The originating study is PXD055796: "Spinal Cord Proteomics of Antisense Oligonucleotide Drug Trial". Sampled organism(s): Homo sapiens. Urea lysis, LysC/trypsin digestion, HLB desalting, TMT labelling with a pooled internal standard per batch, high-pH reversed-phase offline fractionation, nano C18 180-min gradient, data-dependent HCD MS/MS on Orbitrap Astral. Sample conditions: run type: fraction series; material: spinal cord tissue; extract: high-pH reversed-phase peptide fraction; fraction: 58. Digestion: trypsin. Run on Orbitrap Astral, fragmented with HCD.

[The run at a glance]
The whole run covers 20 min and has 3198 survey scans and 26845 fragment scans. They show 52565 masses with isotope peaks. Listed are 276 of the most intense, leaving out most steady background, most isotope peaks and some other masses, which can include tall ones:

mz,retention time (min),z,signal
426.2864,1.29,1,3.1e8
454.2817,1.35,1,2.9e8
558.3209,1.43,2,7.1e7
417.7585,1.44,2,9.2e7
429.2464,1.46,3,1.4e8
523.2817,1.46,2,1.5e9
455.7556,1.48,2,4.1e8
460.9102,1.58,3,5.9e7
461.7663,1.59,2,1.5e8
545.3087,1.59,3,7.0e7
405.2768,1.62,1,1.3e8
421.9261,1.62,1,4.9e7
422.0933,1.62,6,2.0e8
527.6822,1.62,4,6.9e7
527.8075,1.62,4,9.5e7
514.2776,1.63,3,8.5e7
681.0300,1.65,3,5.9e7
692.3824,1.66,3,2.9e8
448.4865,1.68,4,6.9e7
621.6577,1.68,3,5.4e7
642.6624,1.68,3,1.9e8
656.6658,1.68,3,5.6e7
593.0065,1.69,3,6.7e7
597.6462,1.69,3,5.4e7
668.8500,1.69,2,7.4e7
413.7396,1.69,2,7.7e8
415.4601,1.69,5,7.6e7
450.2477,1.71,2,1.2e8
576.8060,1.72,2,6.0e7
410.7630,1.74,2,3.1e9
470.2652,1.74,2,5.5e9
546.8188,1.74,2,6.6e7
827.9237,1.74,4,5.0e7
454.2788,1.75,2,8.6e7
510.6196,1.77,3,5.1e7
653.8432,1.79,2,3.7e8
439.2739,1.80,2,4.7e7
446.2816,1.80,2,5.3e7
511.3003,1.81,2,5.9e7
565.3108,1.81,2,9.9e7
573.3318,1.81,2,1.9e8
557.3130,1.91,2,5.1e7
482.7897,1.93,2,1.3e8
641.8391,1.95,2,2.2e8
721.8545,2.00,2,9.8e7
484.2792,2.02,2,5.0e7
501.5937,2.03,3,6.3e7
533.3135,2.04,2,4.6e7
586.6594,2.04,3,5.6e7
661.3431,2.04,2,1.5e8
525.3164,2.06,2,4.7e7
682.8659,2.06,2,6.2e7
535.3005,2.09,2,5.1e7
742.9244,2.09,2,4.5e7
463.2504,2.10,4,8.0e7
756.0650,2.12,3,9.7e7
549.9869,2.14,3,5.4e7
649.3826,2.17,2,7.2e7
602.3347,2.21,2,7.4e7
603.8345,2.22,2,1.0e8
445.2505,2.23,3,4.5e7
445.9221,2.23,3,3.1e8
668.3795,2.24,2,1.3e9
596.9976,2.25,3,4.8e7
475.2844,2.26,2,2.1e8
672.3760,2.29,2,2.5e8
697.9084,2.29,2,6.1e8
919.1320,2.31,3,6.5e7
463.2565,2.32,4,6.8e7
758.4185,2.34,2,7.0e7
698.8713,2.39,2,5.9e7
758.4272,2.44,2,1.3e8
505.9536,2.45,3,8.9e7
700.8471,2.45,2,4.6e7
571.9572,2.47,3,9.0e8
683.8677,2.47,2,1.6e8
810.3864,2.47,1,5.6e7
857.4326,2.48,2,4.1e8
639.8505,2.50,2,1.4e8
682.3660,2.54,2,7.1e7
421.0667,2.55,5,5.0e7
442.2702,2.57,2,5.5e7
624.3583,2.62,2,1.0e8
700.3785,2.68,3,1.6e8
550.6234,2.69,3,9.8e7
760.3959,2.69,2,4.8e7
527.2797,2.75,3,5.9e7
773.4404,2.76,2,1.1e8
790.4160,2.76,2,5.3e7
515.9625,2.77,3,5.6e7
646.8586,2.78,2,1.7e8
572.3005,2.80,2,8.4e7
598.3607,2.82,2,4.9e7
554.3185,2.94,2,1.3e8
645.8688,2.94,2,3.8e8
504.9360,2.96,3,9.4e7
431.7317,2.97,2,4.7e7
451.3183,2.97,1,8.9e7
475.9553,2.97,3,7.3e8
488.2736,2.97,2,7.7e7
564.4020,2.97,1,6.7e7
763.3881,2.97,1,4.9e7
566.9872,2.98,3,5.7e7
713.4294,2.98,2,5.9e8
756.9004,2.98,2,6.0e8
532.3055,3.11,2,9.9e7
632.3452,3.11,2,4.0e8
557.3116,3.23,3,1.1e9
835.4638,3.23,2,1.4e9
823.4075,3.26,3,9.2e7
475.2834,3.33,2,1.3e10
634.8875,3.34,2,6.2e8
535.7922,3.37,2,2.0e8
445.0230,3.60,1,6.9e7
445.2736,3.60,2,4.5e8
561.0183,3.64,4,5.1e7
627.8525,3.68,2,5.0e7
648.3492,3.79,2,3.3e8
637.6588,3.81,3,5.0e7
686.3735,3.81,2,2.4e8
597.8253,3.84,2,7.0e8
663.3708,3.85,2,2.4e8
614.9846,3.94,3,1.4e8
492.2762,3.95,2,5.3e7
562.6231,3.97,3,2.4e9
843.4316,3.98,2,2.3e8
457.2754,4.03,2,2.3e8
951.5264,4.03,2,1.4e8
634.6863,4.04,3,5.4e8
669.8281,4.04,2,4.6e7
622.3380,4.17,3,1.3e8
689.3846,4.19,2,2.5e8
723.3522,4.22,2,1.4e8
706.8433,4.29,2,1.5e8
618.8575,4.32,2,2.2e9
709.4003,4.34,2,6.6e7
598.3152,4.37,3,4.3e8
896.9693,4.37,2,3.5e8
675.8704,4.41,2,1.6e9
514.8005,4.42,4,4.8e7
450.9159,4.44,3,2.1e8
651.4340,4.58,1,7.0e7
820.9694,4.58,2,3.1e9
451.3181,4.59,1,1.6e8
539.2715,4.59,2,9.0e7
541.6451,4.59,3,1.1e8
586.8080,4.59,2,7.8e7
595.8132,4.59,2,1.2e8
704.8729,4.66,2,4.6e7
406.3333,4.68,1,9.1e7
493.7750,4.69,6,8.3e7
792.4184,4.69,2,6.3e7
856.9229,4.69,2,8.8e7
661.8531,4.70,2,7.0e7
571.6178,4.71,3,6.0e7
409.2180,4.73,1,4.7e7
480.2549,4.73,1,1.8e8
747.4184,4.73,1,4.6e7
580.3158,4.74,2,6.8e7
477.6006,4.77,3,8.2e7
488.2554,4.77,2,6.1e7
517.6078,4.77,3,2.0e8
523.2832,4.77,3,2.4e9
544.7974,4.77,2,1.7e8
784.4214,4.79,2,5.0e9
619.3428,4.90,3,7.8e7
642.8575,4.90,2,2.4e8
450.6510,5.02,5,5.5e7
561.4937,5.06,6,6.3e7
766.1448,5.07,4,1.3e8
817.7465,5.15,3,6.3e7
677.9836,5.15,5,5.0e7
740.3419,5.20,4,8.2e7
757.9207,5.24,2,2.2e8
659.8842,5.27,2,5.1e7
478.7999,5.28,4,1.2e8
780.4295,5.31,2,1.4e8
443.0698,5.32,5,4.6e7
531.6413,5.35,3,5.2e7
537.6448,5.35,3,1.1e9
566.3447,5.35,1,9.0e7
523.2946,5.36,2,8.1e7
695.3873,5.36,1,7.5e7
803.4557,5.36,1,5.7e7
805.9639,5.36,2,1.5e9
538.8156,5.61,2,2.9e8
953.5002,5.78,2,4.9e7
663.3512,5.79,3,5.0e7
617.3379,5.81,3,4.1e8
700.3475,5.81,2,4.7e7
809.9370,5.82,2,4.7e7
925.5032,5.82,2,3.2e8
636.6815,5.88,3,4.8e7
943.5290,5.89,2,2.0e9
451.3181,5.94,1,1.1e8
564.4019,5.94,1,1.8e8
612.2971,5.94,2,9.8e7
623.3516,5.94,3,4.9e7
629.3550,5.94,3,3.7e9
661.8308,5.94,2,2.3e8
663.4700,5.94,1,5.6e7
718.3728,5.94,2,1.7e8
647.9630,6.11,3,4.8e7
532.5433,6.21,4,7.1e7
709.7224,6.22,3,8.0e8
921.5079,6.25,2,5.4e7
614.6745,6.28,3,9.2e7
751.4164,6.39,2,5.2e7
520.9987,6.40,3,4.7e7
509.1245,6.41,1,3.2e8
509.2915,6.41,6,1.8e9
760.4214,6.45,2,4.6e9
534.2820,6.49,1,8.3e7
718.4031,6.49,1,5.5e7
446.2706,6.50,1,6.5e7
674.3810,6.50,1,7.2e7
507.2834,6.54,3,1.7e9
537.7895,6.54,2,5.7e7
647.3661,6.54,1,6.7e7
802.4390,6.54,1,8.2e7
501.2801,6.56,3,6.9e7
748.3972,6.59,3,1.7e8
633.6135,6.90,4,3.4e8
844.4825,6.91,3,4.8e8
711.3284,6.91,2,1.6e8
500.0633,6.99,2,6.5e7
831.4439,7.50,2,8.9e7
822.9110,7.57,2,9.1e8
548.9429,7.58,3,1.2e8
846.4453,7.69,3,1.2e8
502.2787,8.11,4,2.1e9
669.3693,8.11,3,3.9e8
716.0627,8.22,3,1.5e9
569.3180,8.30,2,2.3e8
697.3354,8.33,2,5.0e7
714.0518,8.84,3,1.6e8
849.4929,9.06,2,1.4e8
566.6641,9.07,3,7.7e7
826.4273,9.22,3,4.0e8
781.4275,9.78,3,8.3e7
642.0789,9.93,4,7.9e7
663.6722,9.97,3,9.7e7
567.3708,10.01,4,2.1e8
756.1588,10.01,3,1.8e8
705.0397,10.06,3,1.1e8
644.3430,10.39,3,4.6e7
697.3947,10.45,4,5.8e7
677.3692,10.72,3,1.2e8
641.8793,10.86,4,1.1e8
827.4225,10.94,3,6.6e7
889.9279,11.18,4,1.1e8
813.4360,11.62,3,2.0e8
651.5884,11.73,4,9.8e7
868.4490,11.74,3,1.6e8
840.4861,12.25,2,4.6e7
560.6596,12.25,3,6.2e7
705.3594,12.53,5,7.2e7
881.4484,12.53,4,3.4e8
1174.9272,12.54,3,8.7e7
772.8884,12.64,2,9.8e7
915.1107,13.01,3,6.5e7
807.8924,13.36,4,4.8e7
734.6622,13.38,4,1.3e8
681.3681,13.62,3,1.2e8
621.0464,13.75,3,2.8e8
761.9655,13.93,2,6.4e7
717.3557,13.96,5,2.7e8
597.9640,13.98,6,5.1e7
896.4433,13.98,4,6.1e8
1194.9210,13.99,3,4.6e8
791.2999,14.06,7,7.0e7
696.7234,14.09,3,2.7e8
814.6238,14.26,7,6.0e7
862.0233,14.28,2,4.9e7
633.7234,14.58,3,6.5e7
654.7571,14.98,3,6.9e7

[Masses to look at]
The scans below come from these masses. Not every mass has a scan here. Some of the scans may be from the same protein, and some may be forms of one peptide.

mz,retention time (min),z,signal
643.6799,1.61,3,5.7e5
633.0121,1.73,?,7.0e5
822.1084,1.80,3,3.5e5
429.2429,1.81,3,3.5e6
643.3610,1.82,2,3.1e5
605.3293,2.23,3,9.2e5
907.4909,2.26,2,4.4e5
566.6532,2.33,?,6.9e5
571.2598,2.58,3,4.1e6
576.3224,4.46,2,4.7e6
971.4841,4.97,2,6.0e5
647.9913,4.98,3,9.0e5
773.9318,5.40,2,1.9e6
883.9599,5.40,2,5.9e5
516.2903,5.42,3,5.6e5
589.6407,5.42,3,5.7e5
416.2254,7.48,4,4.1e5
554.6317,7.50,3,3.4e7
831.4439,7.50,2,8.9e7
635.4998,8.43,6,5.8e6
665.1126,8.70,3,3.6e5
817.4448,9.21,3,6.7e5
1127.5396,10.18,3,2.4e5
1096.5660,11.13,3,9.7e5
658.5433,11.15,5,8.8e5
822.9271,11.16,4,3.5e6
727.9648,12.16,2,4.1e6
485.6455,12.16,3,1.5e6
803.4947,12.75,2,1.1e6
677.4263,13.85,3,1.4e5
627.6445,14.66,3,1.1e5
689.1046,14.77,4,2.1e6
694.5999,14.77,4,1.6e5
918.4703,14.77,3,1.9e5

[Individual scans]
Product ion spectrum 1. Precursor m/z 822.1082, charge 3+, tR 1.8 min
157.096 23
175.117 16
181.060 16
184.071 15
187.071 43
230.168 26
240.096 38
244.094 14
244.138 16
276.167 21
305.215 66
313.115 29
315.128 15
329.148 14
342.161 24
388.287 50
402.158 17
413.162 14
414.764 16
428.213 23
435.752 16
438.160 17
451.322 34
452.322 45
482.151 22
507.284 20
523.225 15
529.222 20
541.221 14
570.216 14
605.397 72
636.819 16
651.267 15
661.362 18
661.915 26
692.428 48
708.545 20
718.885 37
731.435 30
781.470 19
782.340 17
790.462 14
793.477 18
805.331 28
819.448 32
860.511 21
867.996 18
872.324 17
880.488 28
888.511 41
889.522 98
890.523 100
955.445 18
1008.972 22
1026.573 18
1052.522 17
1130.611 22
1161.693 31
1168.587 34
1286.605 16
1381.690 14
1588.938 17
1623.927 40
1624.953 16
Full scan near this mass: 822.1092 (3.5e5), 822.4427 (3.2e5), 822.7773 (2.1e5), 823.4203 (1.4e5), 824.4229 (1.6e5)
Interpretation: VGEQDSAPTQEK(tmtpro)PTSPGK(tmtpro)
Assignment confidence: 99%
Marked peaks: 890.523 y(6); 889.522 y(11)^2+; 605.397 y(3); 305.215 intact tag; 692.428 y(4); 888.511 internal PTQEK(tmtpro); 451.322 y(1); 661.915 y(7)^2+; 157.096 b(2); 529.222 b(5); 781.470 y(9)-18^2+; 793.477 y(5); 402.158 internal QDSA; 315.128 internal GEQ; 790.462 y(9)^2+

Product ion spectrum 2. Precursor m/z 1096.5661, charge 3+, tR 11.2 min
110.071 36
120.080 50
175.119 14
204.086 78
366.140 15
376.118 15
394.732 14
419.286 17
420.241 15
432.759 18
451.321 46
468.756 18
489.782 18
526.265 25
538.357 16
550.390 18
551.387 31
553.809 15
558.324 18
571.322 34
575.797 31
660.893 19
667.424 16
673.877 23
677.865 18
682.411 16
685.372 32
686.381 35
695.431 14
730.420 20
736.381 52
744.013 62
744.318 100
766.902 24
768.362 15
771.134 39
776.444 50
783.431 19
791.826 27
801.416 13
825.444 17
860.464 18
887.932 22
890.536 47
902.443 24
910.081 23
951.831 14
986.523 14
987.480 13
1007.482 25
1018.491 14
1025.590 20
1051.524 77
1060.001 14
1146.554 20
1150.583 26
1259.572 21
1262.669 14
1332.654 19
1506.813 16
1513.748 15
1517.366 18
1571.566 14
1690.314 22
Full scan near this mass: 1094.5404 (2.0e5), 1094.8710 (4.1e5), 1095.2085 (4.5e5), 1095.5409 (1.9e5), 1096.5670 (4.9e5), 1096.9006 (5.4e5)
Interpretation: (tmtpro)-STQDLSDVSMDEVGIPLRN(deam)TERSK(tmtpro) as its M+1 isotope
Assignment confidence: 40%
Also possible: (tmtpro)-STQDLSDVSMDEVGIPLRNTERSK(tmtpro) as its M+2 isotope - 15%
The 1 Da shift has two readings: isotope or deamidation.
Marked peaks (top candidate): 1051.524 b(7); 736.381 b(4); 451.321 y(1); 1150.583 b(8); 538.357 y(2)

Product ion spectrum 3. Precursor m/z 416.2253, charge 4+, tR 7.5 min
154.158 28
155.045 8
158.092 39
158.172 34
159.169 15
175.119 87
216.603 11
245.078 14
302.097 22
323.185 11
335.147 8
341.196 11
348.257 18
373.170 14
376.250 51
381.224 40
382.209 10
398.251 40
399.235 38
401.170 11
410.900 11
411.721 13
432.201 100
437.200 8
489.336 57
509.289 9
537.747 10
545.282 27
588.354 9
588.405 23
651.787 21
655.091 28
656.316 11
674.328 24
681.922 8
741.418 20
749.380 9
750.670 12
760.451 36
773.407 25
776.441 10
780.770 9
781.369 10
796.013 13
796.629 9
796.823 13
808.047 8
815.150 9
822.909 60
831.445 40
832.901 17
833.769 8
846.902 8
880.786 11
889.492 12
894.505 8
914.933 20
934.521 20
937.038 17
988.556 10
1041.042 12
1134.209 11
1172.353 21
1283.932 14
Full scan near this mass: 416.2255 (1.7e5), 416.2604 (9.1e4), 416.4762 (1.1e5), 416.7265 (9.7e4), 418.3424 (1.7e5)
Interpretation: (tmtpro)-ALVGDEVELPC(cam)R
Assignment confidence: 99%
Marked peaks: 432.201 y(3); 175.119 y(1); 489.336 b(2); 376.250 b(1); 831.445 p^2+; 158.092 y(1)-17; 760.451 b(5); 545.282 y(4); 674.328 y(5); 588.405 b(3); 302.097 internal GDE; 348.257 a(1); 245.078 internal DE; 411.721 p-18^4+; 889.492 b(6); 216.603 y(3)^2+; 656.316 y(5)-18; 988.556 b(7); 537.747 y(9)^2+; 335.147 y(2)

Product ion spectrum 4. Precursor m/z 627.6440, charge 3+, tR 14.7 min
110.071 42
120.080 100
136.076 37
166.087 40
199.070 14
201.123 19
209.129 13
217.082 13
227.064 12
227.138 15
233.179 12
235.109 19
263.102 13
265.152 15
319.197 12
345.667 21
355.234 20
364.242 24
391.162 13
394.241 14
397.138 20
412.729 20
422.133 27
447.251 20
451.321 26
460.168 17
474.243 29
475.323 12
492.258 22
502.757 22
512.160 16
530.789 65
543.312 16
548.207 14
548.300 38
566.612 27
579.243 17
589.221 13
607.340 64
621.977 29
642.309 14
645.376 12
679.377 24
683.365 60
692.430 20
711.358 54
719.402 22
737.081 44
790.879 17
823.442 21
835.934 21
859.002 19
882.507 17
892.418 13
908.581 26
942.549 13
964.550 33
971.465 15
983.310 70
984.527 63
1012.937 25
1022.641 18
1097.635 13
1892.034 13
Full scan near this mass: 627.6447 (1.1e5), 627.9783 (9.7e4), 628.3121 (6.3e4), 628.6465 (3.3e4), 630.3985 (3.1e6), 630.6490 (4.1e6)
Interpretation: (tmtpro)-ENYLSEQDFVSVF
Assignment confidence: 50%
Marked peaks: 120.080 F immonium; 683.365 a(3); 711.358 b(3); 166.087 y(1); 548.300 b(2); 136.076 Y immonium; 621.977 p-17^3+; 460.168 internal SEQD; 265.152 y(2); 391.162 internal QDF

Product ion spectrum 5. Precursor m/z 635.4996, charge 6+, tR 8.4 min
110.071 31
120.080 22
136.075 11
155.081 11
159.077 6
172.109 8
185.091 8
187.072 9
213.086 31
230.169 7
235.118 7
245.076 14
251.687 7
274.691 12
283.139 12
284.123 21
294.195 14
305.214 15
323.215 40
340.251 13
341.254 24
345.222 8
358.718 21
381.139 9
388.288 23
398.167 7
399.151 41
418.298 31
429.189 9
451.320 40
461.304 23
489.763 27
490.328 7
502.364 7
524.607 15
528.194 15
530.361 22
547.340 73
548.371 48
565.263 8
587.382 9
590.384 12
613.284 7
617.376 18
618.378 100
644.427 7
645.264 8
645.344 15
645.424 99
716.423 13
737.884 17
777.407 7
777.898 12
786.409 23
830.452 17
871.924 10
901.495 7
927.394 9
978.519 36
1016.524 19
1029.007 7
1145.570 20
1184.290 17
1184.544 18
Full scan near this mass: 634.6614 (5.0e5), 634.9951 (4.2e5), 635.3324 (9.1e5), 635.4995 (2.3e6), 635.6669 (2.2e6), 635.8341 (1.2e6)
Interpretation: (tmtpro)-LEAPDADELPK(tmtpro)GEFDPGQDTYQHPPK(tmtpro) as its M+1 isotope
Assignment confidence: 99%
Marked peaks: 618.378 b(3); 645.424 y(3); 547.340 b(2); 548.371 y(2); 399.151 internal PDAD; 323.215 y(3)^2+; 451.320 y(1); 978.519 internal PK(tmtpro)GEFD; 110.071 H immonium; 418.298 b(1); 213.086 internal PD; 786.409 y(11)^2+; 120.080 F immonium; 530.361 y(2)-18; 284.123 internal APD; 1145.570 b(8); 1016.524 b(7); 830.452 b(5); 737.884 y(10)^2+; 305.214 intact tag; 528.194 internal PDADE; 524.607 y(11)^3+; 645.344 y(8)^2+; 245.076 internal DE; 716.423 internal PK(tmtpro)GE; 590.384 a(3); 777.898 y(11)-17^2+; 283.139 internal PGQ; 274.691 y(2)^2+; 136.075 Y immonium; 155.081 internal PG; 187.072 internal DA; 587.382 internal PK(tmtpro)G; 429.189 internal YQH; 185.091 internal PD-28; 777.407 y(11)-18^2+; 901.495 b(6); 490.328 internal K(tmtpro)G; 398.167 internal DPGQ; 235.118 internal HP; 159.077 internal DA-28

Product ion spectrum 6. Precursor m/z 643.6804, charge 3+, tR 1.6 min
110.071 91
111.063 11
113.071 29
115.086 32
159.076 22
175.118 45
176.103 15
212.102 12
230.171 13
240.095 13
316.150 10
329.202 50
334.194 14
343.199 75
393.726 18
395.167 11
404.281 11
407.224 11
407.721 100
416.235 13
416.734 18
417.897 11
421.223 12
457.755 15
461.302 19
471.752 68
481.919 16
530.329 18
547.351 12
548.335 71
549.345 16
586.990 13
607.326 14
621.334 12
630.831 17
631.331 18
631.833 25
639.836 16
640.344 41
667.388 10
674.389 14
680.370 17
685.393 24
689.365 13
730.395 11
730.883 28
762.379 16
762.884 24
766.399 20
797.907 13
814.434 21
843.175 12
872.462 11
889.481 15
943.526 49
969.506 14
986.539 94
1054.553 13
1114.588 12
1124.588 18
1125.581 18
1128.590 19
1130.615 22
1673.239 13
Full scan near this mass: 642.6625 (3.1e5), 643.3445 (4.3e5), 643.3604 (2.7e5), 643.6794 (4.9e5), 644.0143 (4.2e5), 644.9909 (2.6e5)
Interpretation: (tmtpro)-VGSHEQPSGATLQ(deam)RR as its M+1 isotope
Assignment confidence: 90%
Marked peaks: 407.721 b(5)^2+; 986.539 y(9); 110.071 H immonium; 343.199 b(4)^2+; 548.335 b(3); 471.752 b(6)^2+; 175.118 y(1); 685.393 b(4); 814.434 b(5); 461.302 b(2); 530.329 b(3)-18; 889.481 y(8); 674.389 y(5); 969.506 y(9)-17; 334.194 b(4)-18^2+; 1114.588 y(10); 395.167 internal HEQ; 872.462 y(8)-17; 404.281 b(1); 667.388 b(4)-18

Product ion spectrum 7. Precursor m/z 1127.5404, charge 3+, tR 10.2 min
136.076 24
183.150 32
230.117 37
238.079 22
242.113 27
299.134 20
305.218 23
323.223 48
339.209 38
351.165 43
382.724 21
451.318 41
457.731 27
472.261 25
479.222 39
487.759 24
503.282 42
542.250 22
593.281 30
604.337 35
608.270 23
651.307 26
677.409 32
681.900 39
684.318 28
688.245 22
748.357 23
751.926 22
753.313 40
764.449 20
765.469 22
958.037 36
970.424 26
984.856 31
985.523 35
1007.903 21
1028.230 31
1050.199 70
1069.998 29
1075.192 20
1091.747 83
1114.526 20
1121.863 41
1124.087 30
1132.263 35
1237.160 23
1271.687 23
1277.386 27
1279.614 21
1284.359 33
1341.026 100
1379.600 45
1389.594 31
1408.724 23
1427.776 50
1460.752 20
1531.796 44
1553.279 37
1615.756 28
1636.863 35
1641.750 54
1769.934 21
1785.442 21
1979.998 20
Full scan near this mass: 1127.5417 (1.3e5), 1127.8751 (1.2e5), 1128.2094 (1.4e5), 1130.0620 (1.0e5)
Interpretation: (tmtpro)-VSPSSTEADGELYVFNTPSGTSSVETQMR
Assignment confidence: 60%
Marked peaks: 1641.750 y(15); 1121.863 p-17^3+; 136.076 Y immonium; 1279.614 y(12)

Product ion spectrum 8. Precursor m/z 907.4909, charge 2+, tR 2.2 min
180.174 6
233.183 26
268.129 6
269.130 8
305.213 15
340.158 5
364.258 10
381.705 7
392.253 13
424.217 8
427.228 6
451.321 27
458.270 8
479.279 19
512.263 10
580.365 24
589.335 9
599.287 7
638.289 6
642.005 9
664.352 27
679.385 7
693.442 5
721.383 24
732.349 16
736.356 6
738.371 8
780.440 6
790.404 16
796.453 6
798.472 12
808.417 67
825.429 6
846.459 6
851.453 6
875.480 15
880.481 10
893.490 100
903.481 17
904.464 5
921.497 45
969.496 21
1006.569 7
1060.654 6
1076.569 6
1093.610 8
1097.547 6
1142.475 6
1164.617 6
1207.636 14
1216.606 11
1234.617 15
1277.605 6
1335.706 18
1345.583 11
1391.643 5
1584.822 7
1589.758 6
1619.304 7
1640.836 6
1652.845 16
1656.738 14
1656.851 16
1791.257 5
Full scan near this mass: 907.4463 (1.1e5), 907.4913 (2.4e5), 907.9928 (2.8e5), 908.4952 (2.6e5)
Interpretation: (tmtpro)-SSQGGSLPSEEK(tmtpro)
Assignment confidence: 99%
Marked peaks: 893.490 y(5); 808.417 b(6); 921.497 b(7); 664.352 b(4); 451.321 y(1); 721.383 b(5); 580.365 y(2); 479.279 b(2); 1335.706 y(10); 903.481 b(7)-18; 790.404 b(6)-18; 305.213 intact tag; 1234.617 b(10); 875.480 y(5)-18; 1207.636 y(9); 392.253 b(1); 1216.606 b(10)-18; 364.258 a(1); 589.335 b(3)-18; 1093.610 y(7); 1006.569 y(6); 1076.569 y(7)-17; 904.464 b(7)-17

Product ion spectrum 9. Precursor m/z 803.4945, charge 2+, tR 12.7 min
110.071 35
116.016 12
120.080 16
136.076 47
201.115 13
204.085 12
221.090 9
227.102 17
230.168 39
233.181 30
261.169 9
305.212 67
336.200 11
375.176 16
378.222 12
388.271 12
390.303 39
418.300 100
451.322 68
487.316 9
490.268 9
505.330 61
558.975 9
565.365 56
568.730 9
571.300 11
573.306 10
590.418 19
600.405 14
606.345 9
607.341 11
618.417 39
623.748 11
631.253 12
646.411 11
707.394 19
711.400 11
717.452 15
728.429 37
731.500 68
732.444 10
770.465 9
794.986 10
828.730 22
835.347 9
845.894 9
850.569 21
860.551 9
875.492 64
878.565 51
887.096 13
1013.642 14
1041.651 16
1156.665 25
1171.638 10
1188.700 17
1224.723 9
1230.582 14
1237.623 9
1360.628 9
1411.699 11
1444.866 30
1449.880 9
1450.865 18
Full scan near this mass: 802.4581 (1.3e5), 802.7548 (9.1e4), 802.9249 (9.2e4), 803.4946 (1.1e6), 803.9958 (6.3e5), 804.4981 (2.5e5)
Interpretation: (tmtpro)-ISLLFYNK(tmtpro)
Assignment confidence: 98%
Marked peaks: 418.300 b(1); 731.500 b(4); 451.322 y(1); 875.492 y(4); 505.330 b(2); 565.365 y(2); 878.565 b(5); 136.076 Y immonium; 390.303 a(1); 618.417 b(3); 728.429 y(3); 590.418 a(3); 1188.700 y(7); 120.080 F immonium; 600.405 b(3)-18; 711.400 y(3)-17; 794.986 p-17^2+

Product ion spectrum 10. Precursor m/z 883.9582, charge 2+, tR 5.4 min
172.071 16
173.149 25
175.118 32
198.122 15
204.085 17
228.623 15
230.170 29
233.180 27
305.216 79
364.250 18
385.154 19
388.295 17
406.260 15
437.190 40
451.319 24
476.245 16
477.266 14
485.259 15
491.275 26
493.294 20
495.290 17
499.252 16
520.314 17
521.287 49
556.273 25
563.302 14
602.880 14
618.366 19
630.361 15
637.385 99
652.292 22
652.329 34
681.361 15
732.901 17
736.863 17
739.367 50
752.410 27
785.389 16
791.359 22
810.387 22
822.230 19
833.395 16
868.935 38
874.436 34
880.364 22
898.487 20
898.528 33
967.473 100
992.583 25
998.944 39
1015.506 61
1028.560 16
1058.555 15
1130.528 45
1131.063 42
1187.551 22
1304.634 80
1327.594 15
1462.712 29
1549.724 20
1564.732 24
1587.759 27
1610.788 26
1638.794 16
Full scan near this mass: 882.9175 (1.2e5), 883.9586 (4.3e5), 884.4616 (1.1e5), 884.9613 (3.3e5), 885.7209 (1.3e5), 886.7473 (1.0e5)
Interpretation: (tmtpro)-SEMSYIDGEK(tmtpro)
Assignment confidence: 99%
Marked peaks: 637.385 y(3); 305.216 intact tag; 1015.506 b(6); 739.367 b(4); 521.287 b(2); 1130.528 b(7); 652.329 b(3); 752.410 y(4); 451.319 y(1); 1187.551 b(8); 493.294 a(2); 364.250 a(1); 1028.560 y(6)

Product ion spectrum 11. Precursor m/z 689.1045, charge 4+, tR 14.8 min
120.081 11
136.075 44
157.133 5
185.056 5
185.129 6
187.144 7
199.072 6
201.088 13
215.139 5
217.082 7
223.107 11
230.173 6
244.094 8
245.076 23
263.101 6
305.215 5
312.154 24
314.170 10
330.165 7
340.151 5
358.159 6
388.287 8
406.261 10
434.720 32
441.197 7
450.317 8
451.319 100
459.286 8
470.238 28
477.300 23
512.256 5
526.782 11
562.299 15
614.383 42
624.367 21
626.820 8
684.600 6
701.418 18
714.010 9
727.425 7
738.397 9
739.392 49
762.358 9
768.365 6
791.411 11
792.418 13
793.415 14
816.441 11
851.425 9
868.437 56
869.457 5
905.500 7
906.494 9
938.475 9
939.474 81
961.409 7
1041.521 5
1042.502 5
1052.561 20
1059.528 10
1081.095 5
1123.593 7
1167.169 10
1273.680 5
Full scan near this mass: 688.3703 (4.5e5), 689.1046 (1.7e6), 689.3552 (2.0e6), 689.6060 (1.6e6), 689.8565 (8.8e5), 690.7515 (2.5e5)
Interpretation: (tmtpro)-TAFDEAIAELDTLNEDSYK(tmtpro)
Assignment confidence: 99%
Marked peaks: 451.319 y(1); 939.474 b(6); 868.437 b(5); 739.392 b(4); 136.075 Y immonium; 614.383 y(2); 312.154 internal LDT-18; 477.300 b(2); 245.076 internal DE; 624.367 b(3); 1052.561 b(7); 701.418 y(3); 201.088 internal EA; 120.081 F immonium; 816.441 y(4); 1059.528 y(6); 314.170 internal EAI; 406.261 b(1); 851.425 y(12)^2+; 244.094 internal NE; 459.286 b(2)-18; 217.082 internal DT; 330.165 internal LDT; 1123.593 b(8); 187.144 internal TL-28; 263.101 internal FD; 684.600 p-18^4+; 185.129 internal AI; 358.159 internal ELD; 199.072 internal DT-18; 157.133 internal AI-28; 340.151 internal ELD-18; 215.139 internal TL; 305.215 intact tag; 1042.502 y(6)-17; 1041.521 y(6)-18

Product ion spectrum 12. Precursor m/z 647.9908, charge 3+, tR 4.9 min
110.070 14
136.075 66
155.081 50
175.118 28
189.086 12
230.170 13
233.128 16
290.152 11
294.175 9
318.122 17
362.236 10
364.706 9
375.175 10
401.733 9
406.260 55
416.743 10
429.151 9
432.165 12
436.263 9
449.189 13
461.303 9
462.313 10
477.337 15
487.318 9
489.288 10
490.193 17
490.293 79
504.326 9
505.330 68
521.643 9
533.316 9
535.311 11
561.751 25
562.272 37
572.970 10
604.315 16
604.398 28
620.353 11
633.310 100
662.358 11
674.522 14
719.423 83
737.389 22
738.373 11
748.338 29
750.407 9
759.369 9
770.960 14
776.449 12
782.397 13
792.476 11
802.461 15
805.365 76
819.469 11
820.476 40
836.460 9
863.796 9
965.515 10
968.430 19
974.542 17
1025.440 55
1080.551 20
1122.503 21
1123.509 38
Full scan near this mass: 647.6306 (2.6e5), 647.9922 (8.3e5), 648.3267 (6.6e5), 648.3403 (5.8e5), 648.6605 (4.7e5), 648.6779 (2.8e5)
Interpretation: (tmtpro)-TVVDTPGYGDAINC(cam)R
Assignment confidence: 99%
Marked peaks: 633.310 y(5); 719.423 b(4); 805.365 y(7); 505.330 b(2); 136.075 Y immonium; 406.260 b(1); 1025.440 y(9); 155.081 internal PG; 820.476 b(5); 562.272 y(4); 748.338 y(6); 175.118 y(1); 604.398 b(3); 561.751 y(10)^2+; 1122.503 y(10); 968.430 y(8); 490.193 internal PGYGD; 318.122 y(2)-17; 974.542 b(7); 802.461 b(5)-18; 477.337 a(2); 449.189 y(3); 432.165 y(3)-17; 792.476 a(5); 487.318 b(2)-18

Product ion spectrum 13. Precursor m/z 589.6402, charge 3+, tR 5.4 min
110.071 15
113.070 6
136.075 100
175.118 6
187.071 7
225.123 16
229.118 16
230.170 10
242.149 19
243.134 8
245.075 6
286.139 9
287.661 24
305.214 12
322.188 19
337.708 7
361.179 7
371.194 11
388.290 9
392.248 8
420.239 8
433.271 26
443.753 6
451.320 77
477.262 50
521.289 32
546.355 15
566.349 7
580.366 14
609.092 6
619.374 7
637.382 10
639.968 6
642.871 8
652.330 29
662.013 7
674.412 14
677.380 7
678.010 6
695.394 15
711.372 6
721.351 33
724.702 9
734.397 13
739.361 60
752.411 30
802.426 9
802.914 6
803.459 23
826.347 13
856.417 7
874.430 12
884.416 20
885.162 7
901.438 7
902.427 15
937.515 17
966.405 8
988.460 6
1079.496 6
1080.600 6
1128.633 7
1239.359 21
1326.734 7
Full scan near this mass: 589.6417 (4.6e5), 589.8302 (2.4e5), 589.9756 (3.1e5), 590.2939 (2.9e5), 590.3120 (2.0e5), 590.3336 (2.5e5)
Same neutral mass as scan 10, in a different charge state and at about the same time. The peaks in common include that scan's b(2), b(3), b(4), y(1), y(3) and y(4).
Interpretation: (tmtpro)-SEMSYIDGEK(tmtpro)
Assignment confidence: 99%
Marked peaks: 136.075 Y immonium; 451.320 y(1); 739.361 b(4); 721.351 b(4)-18; 521.289 b(2); 752.411 y(4); 652.330 b(3); 884.416 b(5)-18; 229.118 internal ID; 902.427 b(5); 580.366 y(2); 734.397 y(4)-18; 874.430 a(5); 305.214 intact tag; 637.382 y(3); 286.139 internal IDG; 392.248 b(1); 187.071 internal GE; 619.374 y(3)-18; 711.372 a(4)

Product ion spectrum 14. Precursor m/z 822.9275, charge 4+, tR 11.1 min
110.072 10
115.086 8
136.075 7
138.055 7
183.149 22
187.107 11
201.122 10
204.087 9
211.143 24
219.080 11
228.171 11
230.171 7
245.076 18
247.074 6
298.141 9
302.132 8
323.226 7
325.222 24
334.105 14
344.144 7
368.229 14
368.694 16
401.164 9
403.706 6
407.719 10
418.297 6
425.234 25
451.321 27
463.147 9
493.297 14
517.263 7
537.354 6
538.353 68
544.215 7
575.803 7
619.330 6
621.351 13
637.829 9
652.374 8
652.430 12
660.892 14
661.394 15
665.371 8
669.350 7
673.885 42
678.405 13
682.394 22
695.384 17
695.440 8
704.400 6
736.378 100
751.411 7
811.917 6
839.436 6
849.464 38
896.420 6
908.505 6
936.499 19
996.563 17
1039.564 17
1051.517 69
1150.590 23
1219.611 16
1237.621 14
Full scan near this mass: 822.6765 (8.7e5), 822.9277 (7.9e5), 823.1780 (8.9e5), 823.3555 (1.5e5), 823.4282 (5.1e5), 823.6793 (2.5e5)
Interpretation: (tmtpro)-STQDLSDVSMDEVGIPLRN(deam)TERSK(tmtpro) as its M+2 isotope
Assignment confidence: 85%
Also possible: (tmtpro)-STQDLSDVSMDEVGIPLRNTERSK(tmtpro) as its M+3 isotope - 5%
The 1 Da shift has two readings: isotope or deamidation.
Marked peaks (top candidate): 736.378 b(4); 1051.517 b(7); 538.353 y(2); 849.464 b(5); 451.321 y(1); 211.143 internal IP; 1150.590 b(8); 183.149 internal IP-28; 936.499 b(6); 245.076 internal DE; 1039.564 y(6); 1219.611 y(19)^2+; 334.105 internal SMD; 493.297 b(2); 1237.621 b(9); 621.351 b(3); 219.080 internal SM; 187.107 internal VS; 201.122 internal LS; 463.147 internal SMDE; 401.164 internal DEVG; 302.132 internal SDV; 344.144 internal DEV; 908.505 a(6); 247.074 internal MD

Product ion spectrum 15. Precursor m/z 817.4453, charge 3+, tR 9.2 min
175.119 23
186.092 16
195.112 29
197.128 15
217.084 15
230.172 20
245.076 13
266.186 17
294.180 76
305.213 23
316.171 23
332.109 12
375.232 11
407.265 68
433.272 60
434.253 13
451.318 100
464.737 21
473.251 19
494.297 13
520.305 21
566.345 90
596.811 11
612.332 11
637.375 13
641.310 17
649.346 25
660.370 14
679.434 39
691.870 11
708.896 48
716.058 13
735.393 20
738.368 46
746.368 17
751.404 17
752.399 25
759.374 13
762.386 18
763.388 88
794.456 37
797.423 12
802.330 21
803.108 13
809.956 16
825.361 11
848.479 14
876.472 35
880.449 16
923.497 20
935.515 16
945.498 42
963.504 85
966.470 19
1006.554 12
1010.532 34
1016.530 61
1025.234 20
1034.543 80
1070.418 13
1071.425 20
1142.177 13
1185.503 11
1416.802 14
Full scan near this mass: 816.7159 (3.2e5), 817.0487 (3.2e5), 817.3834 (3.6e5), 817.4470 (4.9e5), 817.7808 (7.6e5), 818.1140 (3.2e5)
Interpretation: (tmtpro)-QSENISAPPVLSEDIDK(tmtpro)
Assignment confidence: 99%
Marked peaks: 451.318 y(1); 566.345 y(2); 763.388 b(4); 963.504 b(6); 1034.543 b(7); 294.180 internal PPV; 407.265 internal PPVL; 1016.530 b(7)-18; 433.272 b(1); 708.896 y(10)^2+; 945.498 b(6)-18; 679.434 y(3); 794.456 y(4); 876.472 b(5); 1010.532 y(6); 195.112 internal PP; 649.346 b(3); 305.213 intact tag; 520.305 b(2); 735.393 a(4); 923.497 y(5); 746.368 b(4)-17; 641.310 internal PVLSED; 935.515 a(6); 197.128 internal PV; 660.370 y(9)^2+; 848.479 a(5); 494.297 internal PPVLS; 245.076 internal ED; 332.109 internal SED

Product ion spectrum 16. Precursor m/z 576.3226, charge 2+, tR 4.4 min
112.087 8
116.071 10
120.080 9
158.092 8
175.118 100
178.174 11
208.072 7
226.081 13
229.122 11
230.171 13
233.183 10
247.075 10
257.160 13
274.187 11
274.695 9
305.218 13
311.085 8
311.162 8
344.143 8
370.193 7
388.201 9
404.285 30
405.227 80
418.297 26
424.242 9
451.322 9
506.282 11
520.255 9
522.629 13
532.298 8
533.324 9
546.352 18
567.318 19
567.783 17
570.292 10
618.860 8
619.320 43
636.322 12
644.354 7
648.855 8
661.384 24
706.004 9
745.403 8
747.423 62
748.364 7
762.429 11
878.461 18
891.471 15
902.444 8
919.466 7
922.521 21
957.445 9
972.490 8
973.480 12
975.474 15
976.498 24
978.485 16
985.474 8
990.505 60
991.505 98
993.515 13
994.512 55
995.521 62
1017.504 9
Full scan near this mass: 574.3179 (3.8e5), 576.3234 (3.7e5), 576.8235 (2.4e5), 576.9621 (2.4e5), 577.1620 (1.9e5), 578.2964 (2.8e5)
Interpretation: (tmtpro)-VEVDMVR
Assignment confidence: 90%
Marked peaks: 175.118 y(1); 405.227 y(3); 747.423 b(4); 619.320 y(5); 404.285 b(1); 567.318 p-18^2+; 878.461 b(5); 257.160 y(2)-17; 274.187 y(2); 533.324 b(2); 388.201 y(3)-17; 520.255 y(4); 158.092 y(1)-17; 112.087 R-17 immonium; 344.143 internal EVD; 748.364 y(6)

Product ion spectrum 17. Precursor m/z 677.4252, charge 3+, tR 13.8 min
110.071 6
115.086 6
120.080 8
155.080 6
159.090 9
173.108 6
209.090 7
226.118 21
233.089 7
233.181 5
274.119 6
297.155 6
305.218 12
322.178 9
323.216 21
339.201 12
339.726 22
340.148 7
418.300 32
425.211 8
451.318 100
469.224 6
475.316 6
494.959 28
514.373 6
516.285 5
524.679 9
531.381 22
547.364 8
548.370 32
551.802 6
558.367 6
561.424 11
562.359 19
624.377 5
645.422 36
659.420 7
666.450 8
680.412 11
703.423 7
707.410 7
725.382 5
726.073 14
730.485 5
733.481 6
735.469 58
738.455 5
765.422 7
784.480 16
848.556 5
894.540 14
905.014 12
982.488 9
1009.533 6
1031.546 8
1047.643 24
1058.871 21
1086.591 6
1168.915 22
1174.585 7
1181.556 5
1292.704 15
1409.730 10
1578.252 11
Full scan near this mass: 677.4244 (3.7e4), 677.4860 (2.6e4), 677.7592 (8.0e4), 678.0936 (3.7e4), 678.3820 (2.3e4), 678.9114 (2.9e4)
Interpretation: (tmtpro)-LLFGIAQPQLPPK(tmtpro)
Assignment confidence: 99%
Marked peaks: 451.318 y(1); 735.469 b(4); 645.422 y(3); 548.370 y(2); 418.300 b(1); 1047.643 b(7); 531.381 b(2); 323.216 y(3)^2+; 339.201 internal PQL; 120.080 F immonium; 425.211 internal AQPQ; 297.155 internal AQP; 848.556 b(5)

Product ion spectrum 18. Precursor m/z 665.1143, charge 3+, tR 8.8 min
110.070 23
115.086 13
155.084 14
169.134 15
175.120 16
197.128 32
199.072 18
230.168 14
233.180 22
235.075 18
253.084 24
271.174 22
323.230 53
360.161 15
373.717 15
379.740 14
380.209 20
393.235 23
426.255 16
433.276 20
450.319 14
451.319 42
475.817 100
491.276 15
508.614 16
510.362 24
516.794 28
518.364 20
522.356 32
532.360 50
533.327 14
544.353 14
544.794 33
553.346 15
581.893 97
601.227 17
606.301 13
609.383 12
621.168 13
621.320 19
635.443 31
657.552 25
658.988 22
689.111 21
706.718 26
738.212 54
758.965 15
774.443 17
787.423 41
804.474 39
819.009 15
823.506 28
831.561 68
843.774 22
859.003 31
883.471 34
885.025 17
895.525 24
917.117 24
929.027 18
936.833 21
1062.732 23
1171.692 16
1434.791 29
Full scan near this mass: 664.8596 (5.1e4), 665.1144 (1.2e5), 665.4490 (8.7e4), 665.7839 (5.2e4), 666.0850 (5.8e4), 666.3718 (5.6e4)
Interpretation: (tmtpro)-K(tmtpro)VNIVPVIAK(tmtpro)
Assignment confidence: 99%
Marked peaks: 475.817 b(3)^2+; 581.893 b(5)^2+; 831.561 y(5); 532.360 b(4)^2+; 451.319 y(1); 522.356 y(2); 635.443 y(3)

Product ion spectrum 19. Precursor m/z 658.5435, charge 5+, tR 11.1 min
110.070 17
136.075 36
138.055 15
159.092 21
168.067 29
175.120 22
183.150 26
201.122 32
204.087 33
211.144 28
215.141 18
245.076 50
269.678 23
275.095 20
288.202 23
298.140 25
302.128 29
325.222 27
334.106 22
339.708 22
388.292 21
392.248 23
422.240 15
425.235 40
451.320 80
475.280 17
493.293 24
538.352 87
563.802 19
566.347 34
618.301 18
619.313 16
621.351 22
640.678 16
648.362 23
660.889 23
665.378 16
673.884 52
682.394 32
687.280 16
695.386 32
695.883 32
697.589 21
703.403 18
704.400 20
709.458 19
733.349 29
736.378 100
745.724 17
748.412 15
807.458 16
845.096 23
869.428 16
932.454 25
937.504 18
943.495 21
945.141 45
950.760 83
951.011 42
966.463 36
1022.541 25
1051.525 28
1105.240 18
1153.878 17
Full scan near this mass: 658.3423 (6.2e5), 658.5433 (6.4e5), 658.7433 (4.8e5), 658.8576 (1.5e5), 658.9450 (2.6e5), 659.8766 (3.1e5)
Interpretation: (tmtpro)-STQDLSDVSMDEVGIPLRN(deam)TERSK(tmtpro) as its M+2 isotope
Assignment confidence: 70%
Marked peaks: 736.378 b(4); 538.352 y(2); 451.320 y(1); 951.011 y(14)-18^2+; 1051.525 b(7); 1022.541 y(6)-17; 493.293 b(2); 269.678 y(2)^2+; 392.248 b(1); 334.106 internal SMD; 621.351 b(3); 703.403 y(9)^2+; 475.280 b(2)-18

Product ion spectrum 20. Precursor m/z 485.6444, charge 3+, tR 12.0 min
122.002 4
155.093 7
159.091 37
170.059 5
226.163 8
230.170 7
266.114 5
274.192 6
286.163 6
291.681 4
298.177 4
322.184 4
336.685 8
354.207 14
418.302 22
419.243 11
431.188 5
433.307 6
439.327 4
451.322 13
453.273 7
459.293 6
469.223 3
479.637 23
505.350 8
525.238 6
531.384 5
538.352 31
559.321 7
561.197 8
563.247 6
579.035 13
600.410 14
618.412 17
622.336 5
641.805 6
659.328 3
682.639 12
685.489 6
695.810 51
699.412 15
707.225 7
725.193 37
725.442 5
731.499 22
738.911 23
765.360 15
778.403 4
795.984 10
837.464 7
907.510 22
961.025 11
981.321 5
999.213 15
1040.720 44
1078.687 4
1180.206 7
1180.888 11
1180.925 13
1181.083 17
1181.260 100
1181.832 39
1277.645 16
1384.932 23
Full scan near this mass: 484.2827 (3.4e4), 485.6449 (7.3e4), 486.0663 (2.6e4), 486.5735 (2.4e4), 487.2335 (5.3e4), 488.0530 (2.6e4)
Interpretation: (tmtpro)-IISLWSK(tmtpro)
Assignment confidence: 95%
Marked peaks: 159.091 W immonium; 538.352 y(2); 479.637 p-18^3+; 418.302 b(1); 907.510 y(5)-17; 731.499 b(4); 618.412 b(3); 354.207 y(3)-17^2+; 600.410 b(3)-18; 451.322 y(1); 226.163 y(1)^2+; 433.307 y(1)-18; 531.384 b(2)

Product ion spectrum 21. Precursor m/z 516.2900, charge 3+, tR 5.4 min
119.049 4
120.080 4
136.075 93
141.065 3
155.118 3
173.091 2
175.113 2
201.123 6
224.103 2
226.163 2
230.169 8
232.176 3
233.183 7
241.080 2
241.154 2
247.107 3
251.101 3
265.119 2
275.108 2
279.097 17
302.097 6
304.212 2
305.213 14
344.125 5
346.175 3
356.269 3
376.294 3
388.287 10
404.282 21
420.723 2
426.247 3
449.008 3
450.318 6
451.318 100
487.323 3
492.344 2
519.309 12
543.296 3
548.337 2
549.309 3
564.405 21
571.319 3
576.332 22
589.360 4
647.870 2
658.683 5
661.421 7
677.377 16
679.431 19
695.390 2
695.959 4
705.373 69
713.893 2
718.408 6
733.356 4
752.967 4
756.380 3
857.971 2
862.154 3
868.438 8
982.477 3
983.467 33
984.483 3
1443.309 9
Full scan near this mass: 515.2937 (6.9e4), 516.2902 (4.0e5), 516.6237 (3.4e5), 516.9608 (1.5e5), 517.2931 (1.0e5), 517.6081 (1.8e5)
Interpretation: (tmtpro)-VDGEYDLK(tmtpro)
Assignment confidence: 99%
Marked peaks: 451.318 y(1); 136.075 Y immonium; 705.373 b(4); 983.467 b(6); 576.332 b(3); 404.282 b(1); 564.405 y(2); 679.431 y(3); 279.097 internal YD; 677.377 a(4); 305.213 intact tag; 519.309 b(2); 868.438 b(5); 661.421 y(3)-18; 302.097 internal DGE; 251.101 internal YD-28; 376.294 a(1); 226.163 y(1)^2+; 548.337 a(3)

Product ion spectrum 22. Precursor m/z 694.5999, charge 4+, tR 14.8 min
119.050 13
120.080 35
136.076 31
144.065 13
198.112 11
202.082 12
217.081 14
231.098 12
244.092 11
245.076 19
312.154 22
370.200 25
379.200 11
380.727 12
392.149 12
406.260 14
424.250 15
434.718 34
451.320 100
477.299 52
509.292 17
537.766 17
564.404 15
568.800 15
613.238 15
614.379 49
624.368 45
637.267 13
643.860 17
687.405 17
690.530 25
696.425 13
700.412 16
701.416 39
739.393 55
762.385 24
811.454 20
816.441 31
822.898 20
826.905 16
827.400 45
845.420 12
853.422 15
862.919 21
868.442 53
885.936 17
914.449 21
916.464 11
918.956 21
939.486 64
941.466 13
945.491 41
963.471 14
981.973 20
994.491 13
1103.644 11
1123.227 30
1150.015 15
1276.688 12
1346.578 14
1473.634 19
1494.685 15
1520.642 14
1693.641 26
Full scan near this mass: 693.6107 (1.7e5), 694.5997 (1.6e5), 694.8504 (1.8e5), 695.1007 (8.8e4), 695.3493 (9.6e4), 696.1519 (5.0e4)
Relative to scan 11, this peptide measures about 21.98 Da heavier. The peaks in common include scan 11's b(3), b(4), b(5), b(6), y(1), y(2), y(3) and y(4).
Interpretation: (tmtpro)-TAFDEAIAELDTLNEDSYK(tmtpro) with a sodium ion in place of a proton (+21.982 Da) (unlocalised)
Assignment confidence: 90%
Marked peaks: 451.320 y(1); 939.486 b(6); 739.393 b(4); 868.442 b(5); 477.299 b(2); 614.379 y(2); 624.368 b(3); 945.491 y(5); 701.416 y(3); 120.080 F immonium; 136.076 Y immonium; 816.441 y(4); 762.385 y(10)^2+; 918.956 y(13)^2+; 245.076 internal DE; 826.905 y(11)^2+; 853.422 y(12)-18^2+; 406.260 b(1); 217.081 internal DE-28; 244.092 internal NE

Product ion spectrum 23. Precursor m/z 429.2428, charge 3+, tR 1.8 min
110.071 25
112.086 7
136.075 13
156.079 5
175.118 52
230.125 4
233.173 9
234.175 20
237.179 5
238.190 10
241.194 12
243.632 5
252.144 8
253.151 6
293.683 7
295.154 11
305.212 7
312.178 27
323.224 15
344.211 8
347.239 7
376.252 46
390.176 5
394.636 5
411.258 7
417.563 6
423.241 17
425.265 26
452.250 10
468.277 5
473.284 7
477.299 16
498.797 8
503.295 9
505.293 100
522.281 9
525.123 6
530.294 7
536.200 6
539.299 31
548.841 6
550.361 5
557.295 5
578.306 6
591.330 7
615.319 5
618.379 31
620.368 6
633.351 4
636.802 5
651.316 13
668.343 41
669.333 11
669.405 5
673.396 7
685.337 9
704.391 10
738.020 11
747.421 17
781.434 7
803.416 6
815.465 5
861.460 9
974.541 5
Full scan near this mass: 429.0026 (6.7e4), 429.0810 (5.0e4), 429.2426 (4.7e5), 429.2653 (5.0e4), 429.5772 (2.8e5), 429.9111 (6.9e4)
Interpretation: (tmtpro)-AEIENLHR
Assignment confidence: 99%
Marked peaks: 505.293 b(2); 175.118 y(1); 376.252 b(1); 668.343 y(5); 618.379 b(3); 539.299 y(4); 312.178 y(2); 425.265 y(3); 110.071 H immonium; 423.241 p-18^3+; 747.421 b(4); 477.299 a(2); 651.316 y(5)-17; 295.154 y(2)-17; 861.460 b(5); 522.281 y(4)-17; 781.434 y(6); 305.212 intact tag; 112.086 R-17 immonium; 974.541 b(6)

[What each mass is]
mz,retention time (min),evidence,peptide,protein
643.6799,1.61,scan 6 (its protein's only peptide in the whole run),(tmtpro)-VGSHEQPSGATLQ(deam)RR as its M+1 isotope,MTSS2 (rests on one peptide)
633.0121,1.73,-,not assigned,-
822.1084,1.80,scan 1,VGEQDSAPTQEK(tmtpro)PTSPGK(tmtpro),SORBS1
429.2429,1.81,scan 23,(tmtpro)-AEIENLHR,MOG
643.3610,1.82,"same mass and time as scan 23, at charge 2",(tmtpro)-AEIENLHR,MOG
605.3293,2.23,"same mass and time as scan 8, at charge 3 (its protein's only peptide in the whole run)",(tmtpro)-SSQGGSLPSEEK(tmtpro),CHGB (rests on one peptide)
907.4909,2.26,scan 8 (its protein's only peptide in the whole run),(tmtpro)-SSQGGSLPSEEK(tmtpro),CHGB (rests on one peptide)
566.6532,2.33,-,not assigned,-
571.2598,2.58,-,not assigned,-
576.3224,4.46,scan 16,(tmtpro)-VEVDMVR,PIGS
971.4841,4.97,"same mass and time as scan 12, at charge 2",(tmtpro)-TVVDTPGYGDAINC(cam)R,SEPTIN2
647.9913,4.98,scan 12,(tmtpro)-TVVDTPGYGDAINC(cam)R,SEPTIN2
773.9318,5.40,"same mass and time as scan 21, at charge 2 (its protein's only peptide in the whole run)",(tmtpro)-VDGEYDLK(tmtpro),VPS33B (rests on one peptide)
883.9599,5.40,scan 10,(tmtpro)-SEMSYIDGEK(tmtpro),SORBS1
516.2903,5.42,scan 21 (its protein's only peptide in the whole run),(tmtpro)-VDGEYDLK(tmtpro),VPS33B (rests on one peptide)
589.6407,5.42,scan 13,(tmtpro)-SEMSYIDGEK(tmtpro),SORBS1
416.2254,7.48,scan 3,(tmtpro)-ALVGDEVELPC(cam)R,MOG
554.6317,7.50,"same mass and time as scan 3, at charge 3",(tmtpro)-ALVGDEVELPC(cam)R,MOG
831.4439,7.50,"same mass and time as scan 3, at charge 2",(tmtpro)-ALVGDEVELPC(cam)R,MOG
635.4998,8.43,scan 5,(tmtpro)-LEAPDADELPK(tmtpro)GEFDPGQDTYQHPPK(tmtpro) as its M+1 isotope,ACO2
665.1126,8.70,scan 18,(tmtpro)-K(tmtpro)VNIVPVIAK(tmtpro),SEPTIN2
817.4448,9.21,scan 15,(tmtpro)-QSENISAPPVLSEDIDK(tmtpro),DMXL2
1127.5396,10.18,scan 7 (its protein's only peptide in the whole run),(tmtpro)-VSPSSTEADGELYVFNTPSGTSSVETQMR (uncertain),"GAB1, if the peptide is right (rests on one peptide)"
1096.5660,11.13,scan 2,(tmtpro)-STQDLSDVSMDEVGIPLRN(deam)TERSK(tmtpro) as its M+1 isotope (only a guess),"SORBS1, if the peptide is right"
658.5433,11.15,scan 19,(tmtpro)-STQDLSDVSMDEVGIPLRN(deam)TERSK(tmtpro) as its M+2 isotope (uncertain),"SORBS1, if the peptide is right"
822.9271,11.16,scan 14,(tmtpro)-STQDLSDVSMDEVGIPLRN(deam)TERSK(tmtpro) as its M+2 isotope,SORBS1
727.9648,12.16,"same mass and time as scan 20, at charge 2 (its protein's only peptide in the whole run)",(tmtpro)-IISLWSK(tmtpro),GRAMD2B (rests on one peptide)
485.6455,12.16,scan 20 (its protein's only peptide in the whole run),(tmtpro)-IISLWSK(tmtpro),GRAMD2B (rests on one peptide)
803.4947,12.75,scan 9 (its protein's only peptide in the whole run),(tmtpro)-ISLLFYNK(tmtpro),ADCY2 (rests on one peptide)
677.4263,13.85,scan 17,(tmtpro)-LLFGIAQPQLPPK(tmtpro),PIGS
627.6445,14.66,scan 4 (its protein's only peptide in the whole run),(tmtpro)-ENYLSEQDFVSVF (uncertain),"AVIL, if the peptide is right (rests on one peptide)"
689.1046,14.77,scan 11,(tmtpro)-TAFDEAIAELDTLNEDSYK(tmtpro),YWHAQ
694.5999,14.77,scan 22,"(tmtpro)-TAFDEAIAELDTLNEDSYK(tmtpro) plus a sodium ion in place of a proton (+21.982 Da), site not determined",YWHAQ
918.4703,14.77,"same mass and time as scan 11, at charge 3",(tmtpro)-TAFDEAIAELDTLNEDSYK(tmtpro),YWHAQ

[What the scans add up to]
- Scans 1, 10, 13 and 14: 3 peptides of Sorbin and SH3 domain-containing protein 1 (SORBS1, Q9BX66). These scans cover residues 336-353, 369-392 and 481-490 of its 1292 residues. Scans 2 and 19 may belong here too.
- Scans 3 and 23: 2 peptides of Myelin-oligodendrocyte glycoprotein (MOG, Q16653). These scans cover residues 43-54 and 188-195 of its 247 residues.
- Scans 12 and 18: 2 peptides of Septin-2 (SEPTIN2, Q15019). These scans cover residues 98-112 and 174-183 of its 361 residues.
- Scans 16 and 17: 2 peptides of GPI-anchor transamidase component PIGS (PIGS, Q96S52). These scans cover residues 378-384 and 395-407 of its 555 residues.